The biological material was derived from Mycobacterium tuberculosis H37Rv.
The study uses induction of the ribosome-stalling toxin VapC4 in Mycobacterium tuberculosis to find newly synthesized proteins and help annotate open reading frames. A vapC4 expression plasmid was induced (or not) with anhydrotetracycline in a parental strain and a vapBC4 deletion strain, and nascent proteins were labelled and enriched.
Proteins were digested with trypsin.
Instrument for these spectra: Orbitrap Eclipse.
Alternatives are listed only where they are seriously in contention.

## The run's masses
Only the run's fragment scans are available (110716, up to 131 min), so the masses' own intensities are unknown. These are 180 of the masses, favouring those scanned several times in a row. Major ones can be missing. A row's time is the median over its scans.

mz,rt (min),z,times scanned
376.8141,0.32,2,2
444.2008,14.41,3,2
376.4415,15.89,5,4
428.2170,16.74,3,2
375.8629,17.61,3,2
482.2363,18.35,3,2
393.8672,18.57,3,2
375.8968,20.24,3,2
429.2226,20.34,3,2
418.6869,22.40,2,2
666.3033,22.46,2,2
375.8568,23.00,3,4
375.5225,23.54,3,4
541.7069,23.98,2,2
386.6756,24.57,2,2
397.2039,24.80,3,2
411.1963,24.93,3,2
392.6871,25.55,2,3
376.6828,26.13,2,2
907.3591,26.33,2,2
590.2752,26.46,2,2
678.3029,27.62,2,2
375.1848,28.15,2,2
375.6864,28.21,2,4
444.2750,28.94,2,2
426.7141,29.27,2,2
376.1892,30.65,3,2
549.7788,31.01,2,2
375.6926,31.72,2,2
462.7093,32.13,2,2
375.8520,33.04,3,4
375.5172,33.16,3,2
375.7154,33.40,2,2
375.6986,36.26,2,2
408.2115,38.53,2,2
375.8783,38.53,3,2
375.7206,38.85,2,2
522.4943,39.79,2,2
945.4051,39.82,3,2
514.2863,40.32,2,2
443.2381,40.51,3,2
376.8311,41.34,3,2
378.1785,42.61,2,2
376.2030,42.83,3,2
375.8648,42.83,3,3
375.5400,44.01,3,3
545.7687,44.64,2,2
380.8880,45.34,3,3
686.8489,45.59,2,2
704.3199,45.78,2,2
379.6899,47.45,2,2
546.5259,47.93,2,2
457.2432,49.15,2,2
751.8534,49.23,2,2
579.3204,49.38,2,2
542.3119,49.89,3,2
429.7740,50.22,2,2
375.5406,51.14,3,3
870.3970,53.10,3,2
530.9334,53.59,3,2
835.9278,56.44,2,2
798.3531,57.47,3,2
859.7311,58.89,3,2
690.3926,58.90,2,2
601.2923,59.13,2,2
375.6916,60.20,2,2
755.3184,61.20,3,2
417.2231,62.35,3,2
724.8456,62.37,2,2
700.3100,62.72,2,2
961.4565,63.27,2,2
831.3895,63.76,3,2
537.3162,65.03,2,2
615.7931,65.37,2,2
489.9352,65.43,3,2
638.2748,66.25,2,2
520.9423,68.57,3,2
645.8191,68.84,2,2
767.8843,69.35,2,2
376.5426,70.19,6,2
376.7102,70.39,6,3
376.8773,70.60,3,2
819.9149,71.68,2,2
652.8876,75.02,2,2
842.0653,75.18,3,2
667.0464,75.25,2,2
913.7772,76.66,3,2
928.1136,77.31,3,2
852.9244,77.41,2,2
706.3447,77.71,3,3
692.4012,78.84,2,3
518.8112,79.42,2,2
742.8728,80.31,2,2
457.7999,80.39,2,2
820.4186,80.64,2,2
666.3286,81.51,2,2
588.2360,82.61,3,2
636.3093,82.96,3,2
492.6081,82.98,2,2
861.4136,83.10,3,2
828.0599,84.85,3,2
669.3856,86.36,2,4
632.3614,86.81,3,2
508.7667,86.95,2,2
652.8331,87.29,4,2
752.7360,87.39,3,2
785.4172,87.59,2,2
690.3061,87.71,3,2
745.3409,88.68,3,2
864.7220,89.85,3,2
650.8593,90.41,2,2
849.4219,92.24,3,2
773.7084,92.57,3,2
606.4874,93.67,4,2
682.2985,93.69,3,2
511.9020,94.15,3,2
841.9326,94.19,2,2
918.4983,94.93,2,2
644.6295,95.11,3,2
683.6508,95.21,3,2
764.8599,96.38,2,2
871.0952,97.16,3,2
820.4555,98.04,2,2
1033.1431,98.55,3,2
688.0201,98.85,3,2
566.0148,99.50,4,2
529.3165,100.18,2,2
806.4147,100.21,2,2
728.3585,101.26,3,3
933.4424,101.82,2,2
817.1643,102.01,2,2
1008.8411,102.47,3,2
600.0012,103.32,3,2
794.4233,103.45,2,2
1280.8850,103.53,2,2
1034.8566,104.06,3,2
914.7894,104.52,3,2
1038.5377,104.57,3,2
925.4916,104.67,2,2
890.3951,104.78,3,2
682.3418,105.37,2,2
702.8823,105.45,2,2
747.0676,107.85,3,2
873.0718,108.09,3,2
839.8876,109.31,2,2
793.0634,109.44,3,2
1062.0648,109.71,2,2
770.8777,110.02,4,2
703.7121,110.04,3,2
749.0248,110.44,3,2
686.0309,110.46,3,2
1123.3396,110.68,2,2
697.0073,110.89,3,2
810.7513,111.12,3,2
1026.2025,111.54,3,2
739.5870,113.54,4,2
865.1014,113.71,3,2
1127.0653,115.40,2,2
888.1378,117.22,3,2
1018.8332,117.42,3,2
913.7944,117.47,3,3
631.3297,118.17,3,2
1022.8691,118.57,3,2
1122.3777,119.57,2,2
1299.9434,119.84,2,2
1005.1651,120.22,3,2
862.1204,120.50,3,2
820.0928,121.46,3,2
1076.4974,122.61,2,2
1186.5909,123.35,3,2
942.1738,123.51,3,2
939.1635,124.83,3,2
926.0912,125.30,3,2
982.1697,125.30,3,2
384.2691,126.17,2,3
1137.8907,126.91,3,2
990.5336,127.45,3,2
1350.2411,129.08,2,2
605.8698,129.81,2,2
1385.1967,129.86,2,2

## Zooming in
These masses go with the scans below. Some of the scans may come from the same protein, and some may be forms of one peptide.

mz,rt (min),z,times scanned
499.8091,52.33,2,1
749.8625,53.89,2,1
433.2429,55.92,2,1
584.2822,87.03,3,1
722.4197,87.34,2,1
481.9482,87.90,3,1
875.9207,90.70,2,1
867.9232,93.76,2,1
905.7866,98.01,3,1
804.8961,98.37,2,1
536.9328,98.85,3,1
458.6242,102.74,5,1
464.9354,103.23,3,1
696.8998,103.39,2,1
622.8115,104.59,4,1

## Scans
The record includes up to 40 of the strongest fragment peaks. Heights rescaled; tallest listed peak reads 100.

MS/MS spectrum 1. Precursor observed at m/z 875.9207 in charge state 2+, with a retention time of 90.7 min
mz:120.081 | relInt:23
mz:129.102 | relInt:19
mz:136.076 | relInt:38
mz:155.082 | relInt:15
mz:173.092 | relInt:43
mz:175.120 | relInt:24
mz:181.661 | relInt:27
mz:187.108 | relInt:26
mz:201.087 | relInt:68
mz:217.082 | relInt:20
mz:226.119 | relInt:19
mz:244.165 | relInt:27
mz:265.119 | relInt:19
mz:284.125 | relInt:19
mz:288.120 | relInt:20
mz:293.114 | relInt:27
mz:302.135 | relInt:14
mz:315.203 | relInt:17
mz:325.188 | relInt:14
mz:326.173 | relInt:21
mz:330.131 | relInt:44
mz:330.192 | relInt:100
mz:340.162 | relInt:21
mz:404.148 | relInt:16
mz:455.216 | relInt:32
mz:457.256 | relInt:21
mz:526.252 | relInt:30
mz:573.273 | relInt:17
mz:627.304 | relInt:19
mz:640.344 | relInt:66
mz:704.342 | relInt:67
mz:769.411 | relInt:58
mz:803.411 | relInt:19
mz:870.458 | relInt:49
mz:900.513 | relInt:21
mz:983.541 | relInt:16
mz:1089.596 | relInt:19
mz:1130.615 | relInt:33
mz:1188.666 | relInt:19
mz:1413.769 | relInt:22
Annotation: 120.081 [imm(F)] | 129.102 [y1-H2O] | 187.108 [a2] | 284.125 [b3-H2O] | 302.135 [b3] | 640.344 [y6-CH4SO] | 704.342 [y6] | 803.411 [y7]
Likeliest peptide: DVSEAAFDLVPNQAM[+15.9949]K
Confidence: uncertain

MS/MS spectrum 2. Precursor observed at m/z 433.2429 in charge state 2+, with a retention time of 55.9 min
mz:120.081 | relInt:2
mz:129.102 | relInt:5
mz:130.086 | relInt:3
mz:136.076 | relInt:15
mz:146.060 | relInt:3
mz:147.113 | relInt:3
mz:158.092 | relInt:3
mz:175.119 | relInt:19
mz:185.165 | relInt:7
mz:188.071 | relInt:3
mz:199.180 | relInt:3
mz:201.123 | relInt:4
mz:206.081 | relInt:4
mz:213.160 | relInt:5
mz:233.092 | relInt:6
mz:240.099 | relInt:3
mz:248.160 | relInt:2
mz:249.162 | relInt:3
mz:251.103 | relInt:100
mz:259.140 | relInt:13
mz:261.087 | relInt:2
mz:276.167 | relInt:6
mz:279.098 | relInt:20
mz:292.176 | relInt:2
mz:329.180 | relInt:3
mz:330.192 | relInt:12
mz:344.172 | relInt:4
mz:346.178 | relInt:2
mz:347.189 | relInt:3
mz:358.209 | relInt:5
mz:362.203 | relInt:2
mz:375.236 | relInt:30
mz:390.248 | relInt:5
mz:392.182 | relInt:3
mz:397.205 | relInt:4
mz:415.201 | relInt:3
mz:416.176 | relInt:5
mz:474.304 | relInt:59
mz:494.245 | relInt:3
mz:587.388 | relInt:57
Annotation: 136.076 [imm(Y)] | 158.092 [y1-NH3] | 175.119 [y1] | 185.165 [int. LV-CO] | 201.123 [int. VT] | 213.160 [int. LV] | 251.103 [a2] | 259.140 [y2-NH3] | 261.087 [b2-H2O] | 276.167 [y2] | 279.098 [b2] | 358.209 [y3-NH3] | 375.236 [y3] | 392.182 [b3] | 474.304 [y4] | 587.388 [y5]
Likeliest peptide: DYLVVTR
Confidence: secure

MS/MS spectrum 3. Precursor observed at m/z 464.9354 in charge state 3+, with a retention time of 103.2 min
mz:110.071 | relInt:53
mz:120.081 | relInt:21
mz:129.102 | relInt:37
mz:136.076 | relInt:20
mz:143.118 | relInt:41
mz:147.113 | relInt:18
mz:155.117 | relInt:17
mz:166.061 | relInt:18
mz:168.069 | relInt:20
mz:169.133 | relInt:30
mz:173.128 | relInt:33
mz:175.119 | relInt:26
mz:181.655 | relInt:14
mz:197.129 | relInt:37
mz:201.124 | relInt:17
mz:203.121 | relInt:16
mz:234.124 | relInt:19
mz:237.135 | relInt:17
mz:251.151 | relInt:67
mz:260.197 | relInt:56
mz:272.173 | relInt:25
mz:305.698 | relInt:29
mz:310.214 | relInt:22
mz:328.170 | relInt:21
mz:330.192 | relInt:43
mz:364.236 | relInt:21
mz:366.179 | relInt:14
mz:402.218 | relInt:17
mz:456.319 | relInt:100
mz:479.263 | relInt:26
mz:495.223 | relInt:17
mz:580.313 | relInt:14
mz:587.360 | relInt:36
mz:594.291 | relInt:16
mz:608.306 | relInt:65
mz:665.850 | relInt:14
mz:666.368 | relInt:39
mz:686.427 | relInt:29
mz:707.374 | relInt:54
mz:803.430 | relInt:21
Annotation: 110.071 [imm(H)] | 129.102 [y1-H2O] | 147.113 [y1] | 169.133 [int. PV-CO] | 197.129 [int. PV] | 251.151 [b2] | 260.197 [y2] | 310.214 [int. PVL] | 328.170 [int. VMP] | 364.236 [b3] | 366.179 [int. HLD] | 456.319 [y4] | 479.263 [b4] | 495.223 [int. HLDE] | 580.313 [a5] | 587.360 [y5] | 608.306 [b5] | 686.427 [y6] | 707.374 [b6]
Likeliest peptide: IHLDEVVMPVLK
Confidence: secure

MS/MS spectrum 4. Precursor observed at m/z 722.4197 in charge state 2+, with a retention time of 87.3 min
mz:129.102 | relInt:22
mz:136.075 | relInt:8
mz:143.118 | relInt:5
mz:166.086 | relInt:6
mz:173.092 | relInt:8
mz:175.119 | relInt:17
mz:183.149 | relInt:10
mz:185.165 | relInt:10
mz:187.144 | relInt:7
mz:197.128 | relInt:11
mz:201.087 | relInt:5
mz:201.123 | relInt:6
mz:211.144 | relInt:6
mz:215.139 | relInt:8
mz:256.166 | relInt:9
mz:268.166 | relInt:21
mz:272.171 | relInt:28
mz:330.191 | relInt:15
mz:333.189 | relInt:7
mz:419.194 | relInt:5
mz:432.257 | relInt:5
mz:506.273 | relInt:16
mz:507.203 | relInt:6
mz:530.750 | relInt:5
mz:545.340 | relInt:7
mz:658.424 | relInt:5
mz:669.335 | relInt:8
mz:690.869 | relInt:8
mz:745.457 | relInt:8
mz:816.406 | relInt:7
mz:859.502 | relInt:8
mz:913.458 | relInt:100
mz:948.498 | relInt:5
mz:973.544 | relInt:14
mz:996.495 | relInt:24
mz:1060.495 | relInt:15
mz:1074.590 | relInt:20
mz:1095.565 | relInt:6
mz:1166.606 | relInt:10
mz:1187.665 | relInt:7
Annotation: 129.102 [a2] | 175.119 [y1] | 256.166 [b3] | 333.189 [y3] | 432.257 [y4] | 545.340 [y5] | 658.424 [y6] | 745.457 [y7] | 859.502 [y8] | 973.544 [y9] | 1074.590 [y10] | 1187.665 [y11]
Likeliest peptide: VGVLTNNSLLVSAR picked at isotope +1
Confidence: probable
Probable co-eluting peptide: ITAVM[+15.9949]PFYPYAR (2+, m/z 722.87): 215.139 [b2] | 506.273 [y4] | 669.335 [y5] | 816.406 [y6] | 913.458 [y7] | 1060.495 [y8]

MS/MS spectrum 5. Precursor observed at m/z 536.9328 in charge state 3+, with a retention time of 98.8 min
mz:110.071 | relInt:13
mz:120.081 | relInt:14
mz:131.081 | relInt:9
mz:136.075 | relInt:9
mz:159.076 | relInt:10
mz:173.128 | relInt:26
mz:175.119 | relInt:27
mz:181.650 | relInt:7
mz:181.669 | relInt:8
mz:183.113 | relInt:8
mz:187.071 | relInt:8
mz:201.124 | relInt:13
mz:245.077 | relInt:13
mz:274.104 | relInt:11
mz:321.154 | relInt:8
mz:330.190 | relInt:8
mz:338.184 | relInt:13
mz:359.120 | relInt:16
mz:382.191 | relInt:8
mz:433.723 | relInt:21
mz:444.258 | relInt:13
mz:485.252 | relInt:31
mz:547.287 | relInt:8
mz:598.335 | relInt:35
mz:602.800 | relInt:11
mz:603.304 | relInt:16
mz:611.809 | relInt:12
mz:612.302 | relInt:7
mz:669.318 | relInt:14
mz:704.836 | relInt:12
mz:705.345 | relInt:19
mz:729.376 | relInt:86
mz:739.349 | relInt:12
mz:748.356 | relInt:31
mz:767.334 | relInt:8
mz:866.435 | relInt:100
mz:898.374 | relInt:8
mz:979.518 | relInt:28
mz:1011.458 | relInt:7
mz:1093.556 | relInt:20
Annotation: 110.071 [imm(H)] | 120.081 [imm(F)] | 131.081 [int. SA-CO] | 136.075 [imm(Y)] | 159.076 [int. SA] | 173.128 [a2] | 175.119 [y1] | 183.113 [b2-H2O] | 187.071 [int. AD] | 201.124 [b2] | 245.077 [int. DE] | 274.104 [int. SAD] | 321.154 [y2-NH3] | 338.184 [y2] | 359.120 [int. DEN] | 382.191 [int. LHM] | 433.723 [y6²⁺] | 485.252 [y3] | 547.287 [y8²⁺] | 598.335 [y4] | 602.800 [y9-H2O²⁺] | 603.304 [y9-H2O²⁺ iso1] | 611.809 [y9²⁺] | 669.318 [y10²⁺] | 704.836 [y11²⁺] | 729.376 [y5] | 739.349 [y12-H2O²⁺] | 748.356 [y12²⁺] | 866.435 [y6] | 979.518 [y7] | 1011.458 [b9] | 1093.556 [y8]
Likeliest peptide: ISADENLHMIFYR
Confidence: secure

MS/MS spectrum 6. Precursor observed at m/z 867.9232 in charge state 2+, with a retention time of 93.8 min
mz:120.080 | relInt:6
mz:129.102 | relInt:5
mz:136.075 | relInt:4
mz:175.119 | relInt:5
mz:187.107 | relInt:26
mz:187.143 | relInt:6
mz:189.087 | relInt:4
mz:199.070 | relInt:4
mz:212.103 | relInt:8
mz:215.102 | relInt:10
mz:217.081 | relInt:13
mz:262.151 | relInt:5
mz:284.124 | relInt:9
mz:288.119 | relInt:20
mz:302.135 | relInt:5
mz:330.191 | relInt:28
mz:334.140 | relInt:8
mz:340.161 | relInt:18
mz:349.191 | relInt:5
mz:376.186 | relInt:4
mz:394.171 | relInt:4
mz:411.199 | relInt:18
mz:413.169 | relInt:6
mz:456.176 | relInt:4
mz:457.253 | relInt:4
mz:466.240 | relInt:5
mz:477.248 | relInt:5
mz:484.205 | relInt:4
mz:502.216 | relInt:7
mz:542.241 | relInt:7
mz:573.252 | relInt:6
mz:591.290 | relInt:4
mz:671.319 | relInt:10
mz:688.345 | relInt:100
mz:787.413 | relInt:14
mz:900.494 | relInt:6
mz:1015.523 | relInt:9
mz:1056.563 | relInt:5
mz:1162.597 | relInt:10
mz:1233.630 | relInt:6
Annotation: 120.080 [imm(F)] | 129.102 [y1-H2O] | 187.107 [a2] | 189.087 [int. SE-CO] | 199.070 [int. SE-H2O] | 212.103 [int. PN] | 215.102 [b2] | 217.081 [int. SE] | 284.124 [b3-H2O] | 288.119 [int. SEA] | 302.135 [b3] | 334.140 [int. AFD] | 340.161 [int. PNQ] | 349.191 [y3] | 376.186 [int. FDL] | 411.199 [int. PNQA] | 413.169 [b4-H2O] | 477.248 [y4] | 484.205 [b5-H2O] | 502.216 [b5] | 542.241 [int. PNQAM] | 573.252 [b6] | 591.290 [y5] | 671.319 [y6-NH3] | 688.345 [y6] | 787.413 [y7] | 900.494 [y8] | 1015.523 [y9] | 1162.597 [y10] | 1233.630 [y11]
Likeliest peptide: DVSEAAFDLVPNQAMK
Confidence: secure

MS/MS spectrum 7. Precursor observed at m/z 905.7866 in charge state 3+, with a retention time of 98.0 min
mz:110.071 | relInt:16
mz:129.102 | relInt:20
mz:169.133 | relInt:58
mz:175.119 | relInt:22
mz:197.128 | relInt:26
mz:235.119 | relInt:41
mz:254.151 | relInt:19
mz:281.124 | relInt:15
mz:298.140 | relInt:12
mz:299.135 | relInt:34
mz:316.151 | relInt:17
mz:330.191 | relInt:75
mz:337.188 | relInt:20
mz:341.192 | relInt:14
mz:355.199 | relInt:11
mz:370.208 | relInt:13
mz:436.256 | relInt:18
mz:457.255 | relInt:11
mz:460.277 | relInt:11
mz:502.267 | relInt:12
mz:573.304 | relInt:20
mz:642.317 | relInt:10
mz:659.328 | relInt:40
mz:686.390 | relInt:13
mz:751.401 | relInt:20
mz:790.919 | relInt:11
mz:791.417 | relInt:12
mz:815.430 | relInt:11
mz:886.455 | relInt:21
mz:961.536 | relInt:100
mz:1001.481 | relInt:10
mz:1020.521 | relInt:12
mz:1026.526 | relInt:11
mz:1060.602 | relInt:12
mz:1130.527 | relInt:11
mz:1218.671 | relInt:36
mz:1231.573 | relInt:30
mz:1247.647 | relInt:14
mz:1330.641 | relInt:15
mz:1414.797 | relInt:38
Annotation: 110.071 [imm(H)] | 175.119 [y1] | 298.140 [b3-H2O] | 316.151 [b3] | 370.208 [int. AQVA] | 659.328 [y5] | 886.455 [y7] | 1001.481 [y8] | 1130.527 [y9] | 1231.573 [y10] | 1330.641 [y11]
Likeliest peptide: LSDVAQVAM[+15.9949]VQNLVTEDNLPSYHR
Confidence: probable
Probable co-eluting peptide: NSPVPVGTVPIYQALEK (2+, m/z 906.50): 299.135 [b3] | 460.277 [y4] | 751.401 [y6] | 961.536 [y8] | 1060.602 [y9] | 1218.671 [y11] | 1414.797 [y13]

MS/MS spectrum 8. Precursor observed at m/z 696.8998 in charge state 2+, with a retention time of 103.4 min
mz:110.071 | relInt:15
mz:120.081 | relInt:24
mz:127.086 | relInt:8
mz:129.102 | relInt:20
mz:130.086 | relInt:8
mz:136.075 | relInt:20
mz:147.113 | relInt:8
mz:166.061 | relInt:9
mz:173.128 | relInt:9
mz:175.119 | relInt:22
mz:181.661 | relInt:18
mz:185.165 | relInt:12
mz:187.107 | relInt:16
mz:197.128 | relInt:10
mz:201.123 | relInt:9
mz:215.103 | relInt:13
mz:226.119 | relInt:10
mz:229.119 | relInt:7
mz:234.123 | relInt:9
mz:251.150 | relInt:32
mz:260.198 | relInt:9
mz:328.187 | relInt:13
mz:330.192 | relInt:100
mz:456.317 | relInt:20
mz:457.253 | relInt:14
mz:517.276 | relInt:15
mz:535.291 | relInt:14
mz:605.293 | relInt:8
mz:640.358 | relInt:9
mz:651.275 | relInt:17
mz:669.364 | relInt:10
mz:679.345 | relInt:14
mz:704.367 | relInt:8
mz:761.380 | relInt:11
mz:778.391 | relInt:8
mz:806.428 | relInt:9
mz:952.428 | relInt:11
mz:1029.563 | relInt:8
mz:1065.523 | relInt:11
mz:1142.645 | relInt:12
Same neutral mass as scan 3, at another charge and at about the same time. Shared peaks include scan 3's b2, y1, y2 and y4.
Annotation: 110.071 [imm(H)] | 129.102 [y1-H2O] | 130.086 [y1-NH3] | 147.113 [y1] | 251.150 [b2] | 260.198 [y2] | 328.187 [int. EVV] | 456.317 [y4] | 640.358 [y11²⁺] | 1029.563 [y9] | 1142.645 [y10]
Likeliest peptide: IHLDEVVMPVLK
Confidence: secure

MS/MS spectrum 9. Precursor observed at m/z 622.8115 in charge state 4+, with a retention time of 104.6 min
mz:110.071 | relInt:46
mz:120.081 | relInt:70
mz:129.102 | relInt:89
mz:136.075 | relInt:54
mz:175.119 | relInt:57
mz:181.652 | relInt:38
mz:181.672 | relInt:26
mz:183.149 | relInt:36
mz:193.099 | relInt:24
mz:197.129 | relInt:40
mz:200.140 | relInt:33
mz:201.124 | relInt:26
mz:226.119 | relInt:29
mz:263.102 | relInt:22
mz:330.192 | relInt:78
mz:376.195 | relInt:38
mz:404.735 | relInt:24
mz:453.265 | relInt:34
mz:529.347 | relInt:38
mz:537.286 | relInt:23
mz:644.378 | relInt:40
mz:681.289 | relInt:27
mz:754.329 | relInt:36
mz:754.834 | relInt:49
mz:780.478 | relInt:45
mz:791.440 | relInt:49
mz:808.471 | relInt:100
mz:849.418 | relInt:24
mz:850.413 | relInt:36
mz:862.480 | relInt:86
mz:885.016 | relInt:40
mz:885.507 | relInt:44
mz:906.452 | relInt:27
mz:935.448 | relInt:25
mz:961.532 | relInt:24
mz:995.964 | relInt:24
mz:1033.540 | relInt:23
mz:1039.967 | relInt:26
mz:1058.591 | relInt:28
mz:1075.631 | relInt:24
Annotation: 110.071 [imm(H)] | 120.081 [imm(F)] | 129.102 [y1-H2O] | 197.129 [b4-NH3²⁺] | 200.140 [b2] | 201.124 [y2-NH3] | 754.329 [y12²⁺] | 754.834 [y12²⁺ iso1] | 935.448 [y8] | 995.964 [y17²⁺]
Likeliest peptide: AKLPSGAELLFC[+57.0215]QHHANEHEAK picked at isotope +1
Confidence: uncertain

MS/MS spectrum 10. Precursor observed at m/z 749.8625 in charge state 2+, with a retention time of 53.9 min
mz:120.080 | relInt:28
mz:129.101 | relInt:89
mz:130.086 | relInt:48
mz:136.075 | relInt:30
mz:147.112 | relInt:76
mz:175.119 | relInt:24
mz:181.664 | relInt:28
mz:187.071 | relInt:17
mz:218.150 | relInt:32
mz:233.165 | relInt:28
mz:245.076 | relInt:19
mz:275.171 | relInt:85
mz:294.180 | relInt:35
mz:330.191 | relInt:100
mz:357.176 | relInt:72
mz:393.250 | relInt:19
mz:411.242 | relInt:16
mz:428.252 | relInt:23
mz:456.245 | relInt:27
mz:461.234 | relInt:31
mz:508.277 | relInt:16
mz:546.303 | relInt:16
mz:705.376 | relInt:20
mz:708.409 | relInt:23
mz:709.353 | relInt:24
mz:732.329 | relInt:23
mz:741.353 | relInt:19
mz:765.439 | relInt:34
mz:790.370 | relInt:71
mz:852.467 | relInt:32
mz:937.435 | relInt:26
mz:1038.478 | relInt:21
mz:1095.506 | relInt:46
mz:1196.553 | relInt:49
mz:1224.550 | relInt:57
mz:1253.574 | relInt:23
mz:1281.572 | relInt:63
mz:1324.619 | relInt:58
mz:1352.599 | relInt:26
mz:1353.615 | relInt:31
Annotation: 120.080 [imm(F)] | 129.101 [y1-H2O] | 130.086 [y1-NH3] | 147.112 [y1] | 187.071 [int. GE] | 218.150 [y2] | 233.165 [a2] | 245.076 [int. ED] | 275.171 [y3] | 461.234 [y5] | 546.303 [b4] | 709.353 [y7] | 741.353 [parent-NH3²⁺] | 790.370 [b6] | 937.435 [b7] | 1038.478 [b8] | 1095.506 [b9] | 1196.553 [a10] | 1224.550 [b10] | 1253.574 [a11] | 1281.572 [b11] | 1324.619 [a12] | 1352.599 [b12]
Likeliest peptide: IFEREDFTGEGAK
Confidence: secure

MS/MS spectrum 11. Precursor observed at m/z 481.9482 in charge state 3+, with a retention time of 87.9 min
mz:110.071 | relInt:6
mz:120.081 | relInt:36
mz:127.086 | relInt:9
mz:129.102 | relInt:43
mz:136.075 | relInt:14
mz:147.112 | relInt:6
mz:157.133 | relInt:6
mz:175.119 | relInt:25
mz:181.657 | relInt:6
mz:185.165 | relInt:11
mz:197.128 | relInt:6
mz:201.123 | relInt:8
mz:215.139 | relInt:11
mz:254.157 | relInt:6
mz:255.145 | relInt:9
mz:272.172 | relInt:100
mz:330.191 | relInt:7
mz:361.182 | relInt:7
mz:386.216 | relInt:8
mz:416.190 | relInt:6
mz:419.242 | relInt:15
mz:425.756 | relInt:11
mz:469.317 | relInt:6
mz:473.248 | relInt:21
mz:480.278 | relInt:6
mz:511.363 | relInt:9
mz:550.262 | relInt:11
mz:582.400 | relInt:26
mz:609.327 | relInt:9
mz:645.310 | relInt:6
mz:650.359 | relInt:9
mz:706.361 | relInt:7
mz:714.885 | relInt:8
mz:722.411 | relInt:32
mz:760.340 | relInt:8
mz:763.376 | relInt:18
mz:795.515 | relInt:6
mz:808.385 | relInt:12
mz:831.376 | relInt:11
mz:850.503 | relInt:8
Annotation: 136.075 [imm(Y)] | 175.119 [y1] | 255.145 [y2-NH3] | 272.172 [y2] | 511.363 [b5] | 550.262 [y4] | 582.400 [b6] | 706.361 [y6] | 763.376 [y7] | 795.515 [b9]
Likeliest peptide: KAVVIAVGGVYDPR
Confidence: secure

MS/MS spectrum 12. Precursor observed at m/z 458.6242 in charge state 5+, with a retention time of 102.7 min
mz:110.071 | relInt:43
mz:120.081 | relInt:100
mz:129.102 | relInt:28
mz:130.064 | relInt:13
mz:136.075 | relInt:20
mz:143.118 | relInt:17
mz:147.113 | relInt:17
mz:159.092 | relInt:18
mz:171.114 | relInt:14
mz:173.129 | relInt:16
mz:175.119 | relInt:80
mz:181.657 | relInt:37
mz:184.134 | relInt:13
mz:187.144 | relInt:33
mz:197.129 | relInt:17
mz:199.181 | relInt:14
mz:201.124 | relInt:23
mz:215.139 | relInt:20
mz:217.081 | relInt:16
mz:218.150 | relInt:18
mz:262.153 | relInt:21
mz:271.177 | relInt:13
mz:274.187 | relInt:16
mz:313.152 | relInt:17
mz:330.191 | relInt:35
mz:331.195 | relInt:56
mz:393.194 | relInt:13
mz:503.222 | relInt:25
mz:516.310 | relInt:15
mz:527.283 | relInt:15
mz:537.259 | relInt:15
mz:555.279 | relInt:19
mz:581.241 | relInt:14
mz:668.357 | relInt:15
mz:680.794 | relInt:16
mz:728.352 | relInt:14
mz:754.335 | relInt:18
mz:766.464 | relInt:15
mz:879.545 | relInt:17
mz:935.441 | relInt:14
Annotation: 110.071 [imm(H)] | 120.081 [imm(F)] | 129.102 [y1-H2O] | 147.113 [y1] | 201.124 [y2-NH3] | 218.150 [y2] | 313.152 [int. PSGA] | 503.222 [y12³⁺] | 527.283 [a6] | 555.279 [b6] | 668.357 [b7] | 680.794 [y11²⁺] | 754.335 [y12²⁺] | 935.441 [y8]
Likeliest peptide: LPSGAELLFC[+57.0215]QHHANEHEAK picked at isotope +1
Confidence: probable

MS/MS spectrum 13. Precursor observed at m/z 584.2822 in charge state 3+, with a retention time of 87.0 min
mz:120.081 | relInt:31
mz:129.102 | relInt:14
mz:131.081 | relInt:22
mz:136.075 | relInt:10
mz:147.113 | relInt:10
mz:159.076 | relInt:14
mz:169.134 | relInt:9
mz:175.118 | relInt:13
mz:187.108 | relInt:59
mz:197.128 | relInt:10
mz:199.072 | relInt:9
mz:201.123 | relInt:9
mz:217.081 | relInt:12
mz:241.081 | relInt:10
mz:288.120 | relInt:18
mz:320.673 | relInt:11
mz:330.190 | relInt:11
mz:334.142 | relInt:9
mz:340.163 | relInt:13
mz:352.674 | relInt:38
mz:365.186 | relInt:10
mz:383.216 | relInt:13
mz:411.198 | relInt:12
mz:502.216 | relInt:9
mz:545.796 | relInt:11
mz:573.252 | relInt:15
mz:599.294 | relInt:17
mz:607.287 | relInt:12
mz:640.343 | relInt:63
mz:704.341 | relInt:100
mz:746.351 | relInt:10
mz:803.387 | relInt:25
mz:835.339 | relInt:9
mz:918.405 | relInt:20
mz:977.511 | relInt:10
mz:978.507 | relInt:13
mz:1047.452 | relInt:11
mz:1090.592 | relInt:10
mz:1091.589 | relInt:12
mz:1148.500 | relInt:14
Against scan 6, this peptide measures about 15.99 Da heavier. Shared peaks include that scan's b5 and b6. Moved by the same mass: scan 6's y3 to 365.186, y5 to 607.287, y6 to 704.341.
Annotation: 120.081 [imm(F)] | 129.102 [y1-H2O] | 147.113 [y1] | 169.134 [int. VP-CO] | 187.108 [a2] | 197.128 [int. VP] | 199.072 [int. SE-H2O] | 217.081 [int. SE] | 288.120 [int. SEA] | 320.673 [y6-CH4SO²⁺] | 334.142 [int. AFD] | 340.163 [int. PNQ] | 352.674 [y6²⁺] | 365.186 [y3] | 411.198 [int. PNQA] | 502.216 [b5] | 573.252 [b6] | 607.287 [y5] | 640.343 [y6-CH4SO] | 704.341 [y6]
Likeliest peptide: DVSEAAFDLVPNQAM[+15.9949]K
Confidence: probable
Probable co-eluting peptide: SAANLFTEDGFTDAHR (3+, m/z 584.60): 159.076 [b2] | 175.118 [y1] | 383.216 [y3] | 599.294 [y5] | 918.405 [y8] | 1047.452 [y9] | 1148.500 [y10]

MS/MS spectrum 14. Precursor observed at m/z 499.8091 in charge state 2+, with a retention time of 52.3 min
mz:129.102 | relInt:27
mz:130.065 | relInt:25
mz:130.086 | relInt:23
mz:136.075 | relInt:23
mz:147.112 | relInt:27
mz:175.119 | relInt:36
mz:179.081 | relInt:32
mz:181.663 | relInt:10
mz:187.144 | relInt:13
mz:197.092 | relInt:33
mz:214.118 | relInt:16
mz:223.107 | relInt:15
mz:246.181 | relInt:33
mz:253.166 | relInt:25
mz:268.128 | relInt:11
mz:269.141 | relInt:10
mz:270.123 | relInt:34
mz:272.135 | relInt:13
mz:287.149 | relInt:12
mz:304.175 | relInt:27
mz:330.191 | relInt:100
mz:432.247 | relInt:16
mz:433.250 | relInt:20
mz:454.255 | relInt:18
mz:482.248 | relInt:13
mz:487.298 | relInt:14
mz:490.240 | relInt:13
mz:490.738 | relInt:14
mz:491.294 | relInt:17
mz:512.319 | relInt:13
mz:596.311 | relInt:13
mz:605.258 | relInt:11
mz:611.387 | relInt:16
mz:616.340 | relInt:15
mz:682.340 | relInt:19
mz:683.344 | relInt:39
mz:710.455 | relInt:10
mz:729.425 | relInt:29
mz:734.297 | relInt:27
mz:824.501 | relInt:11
Annotation: 175.119 [y1] | 253.166 [b2-NH3] | 272.135 [y2-NH3] | 487.298 [y4] | 491.294 [parent-NH3²⁺] | 512.319 [b4] | 611.387 [b5] | 616.340 [y5] | 710.455 [b6] | 729.425 [y6] | 824.501 [b7]
Likeliest peptide: LRLEVVNR
Confidence: secure

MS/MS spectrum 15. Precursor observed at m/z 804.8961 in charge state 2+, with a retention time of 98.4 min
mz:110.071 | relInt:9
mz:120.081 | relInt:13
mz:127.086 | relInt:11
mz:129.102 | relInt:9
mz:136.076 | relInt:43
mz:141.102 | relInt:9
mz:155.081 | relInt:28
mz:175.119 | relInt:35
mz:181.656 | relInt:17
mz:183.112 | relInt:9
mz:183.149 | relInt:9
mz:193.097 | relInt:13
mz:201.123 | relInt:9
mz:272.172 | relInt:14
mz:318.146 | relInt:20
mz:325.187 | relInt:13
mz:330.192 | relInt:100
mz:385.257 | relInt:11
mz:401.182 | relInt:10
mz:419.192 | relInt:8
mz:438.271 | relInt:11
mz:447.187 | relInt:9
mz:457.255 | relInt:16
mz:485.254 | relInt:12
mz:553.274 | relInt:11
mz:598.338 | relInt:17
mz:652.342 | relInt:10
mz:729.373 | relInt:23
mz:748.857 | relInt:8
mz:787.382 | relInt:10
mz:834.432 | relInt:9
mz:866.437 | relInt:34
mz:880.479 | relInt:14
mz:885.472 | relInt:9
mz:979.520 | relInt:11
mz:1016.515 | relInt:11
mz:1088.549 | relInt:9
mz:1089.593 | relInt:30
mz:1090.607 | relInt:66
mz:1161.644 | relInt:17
Same neutral mass as scan 5, in a different charge state and at about the same time. Recurring here: that scan's b2, y1, y3, y4, y5, y6 and y7.
Annotation: 110.071 [imm(H)] | 120.081 [imm(F)] | 136.076 [imm(Y)] | 175.119 [y1] | 183.112 [b2-H2O] | 201.123 [b2] | 485.254 [y3] | 598.338 [y4] | 729.373 [y5] | 866.437 [y6] | 979.520 [y7]
Likeliest peptide: ISADENLHMIFYR
Confidence: secure

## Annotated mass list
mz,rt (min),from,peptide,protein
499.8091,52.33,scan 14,LRLEVVNR,desA1
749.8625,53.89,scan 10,IFEREDFTGEGAK,desA1
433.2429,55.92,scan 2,DYLVVTR,desA1
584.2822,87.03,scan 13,DVSEAAFDLVPNQAM[+15.9949]K,desA1
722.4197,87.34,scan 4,VGVLTNNSLLVSAR picked at isotope +1,Rv3376
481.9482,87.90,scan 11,KAVVIAVGGVYDPR,desA1
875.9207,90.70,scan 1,DVSEAAFDLVPNQAM[+15.9949]K (uncertain),"desA1, if the peptide is right"
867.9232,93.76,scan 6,DVSEAAFDLVPNQAMK,desA1
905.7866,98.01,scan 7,LSDVAQVAM[+15.9949]VQNLVTEDNLPSYHR,desA1
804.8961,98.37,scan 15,ISADENLHMIFYR,desA1
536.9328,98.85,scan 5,ISADENLHMIFYR,desA1
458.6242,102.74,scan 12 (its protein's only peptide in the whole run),LPSGAELLFC[+57.0215]QHHANEHEAK picked at isotope +1,DUF7455 domain-containing protein (A0A2I7WAC2) (rests on one peptide)
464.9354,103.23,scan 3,IHLDEVVMPVLK,desA1
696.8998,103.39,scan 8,IHLDEVVMPVLK,desA1
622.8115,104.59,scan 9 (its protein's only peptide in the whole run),AKLPSGAELLFC[+57.0215]QHHANEHEAK picked at isotope +1 (uncertain),"DUF7455 domain-containing protein (A0A2I7WAC2), if the peptide is right (rests on one peptide)"

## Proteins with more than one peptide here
- Scans 2, 3, 5, 6, 7, 8, 10, 11, 13, 14 and 15: 8 peptides of Putative acyl-[acyl-carrier-protein] desaturase DesA1 (desA1, P9WNZ7). These scans cover residues 61-84, 116-122, 132-139, 193-221, 243-268 and 272-284 of its 338 residues. Scan 1 may belong here too.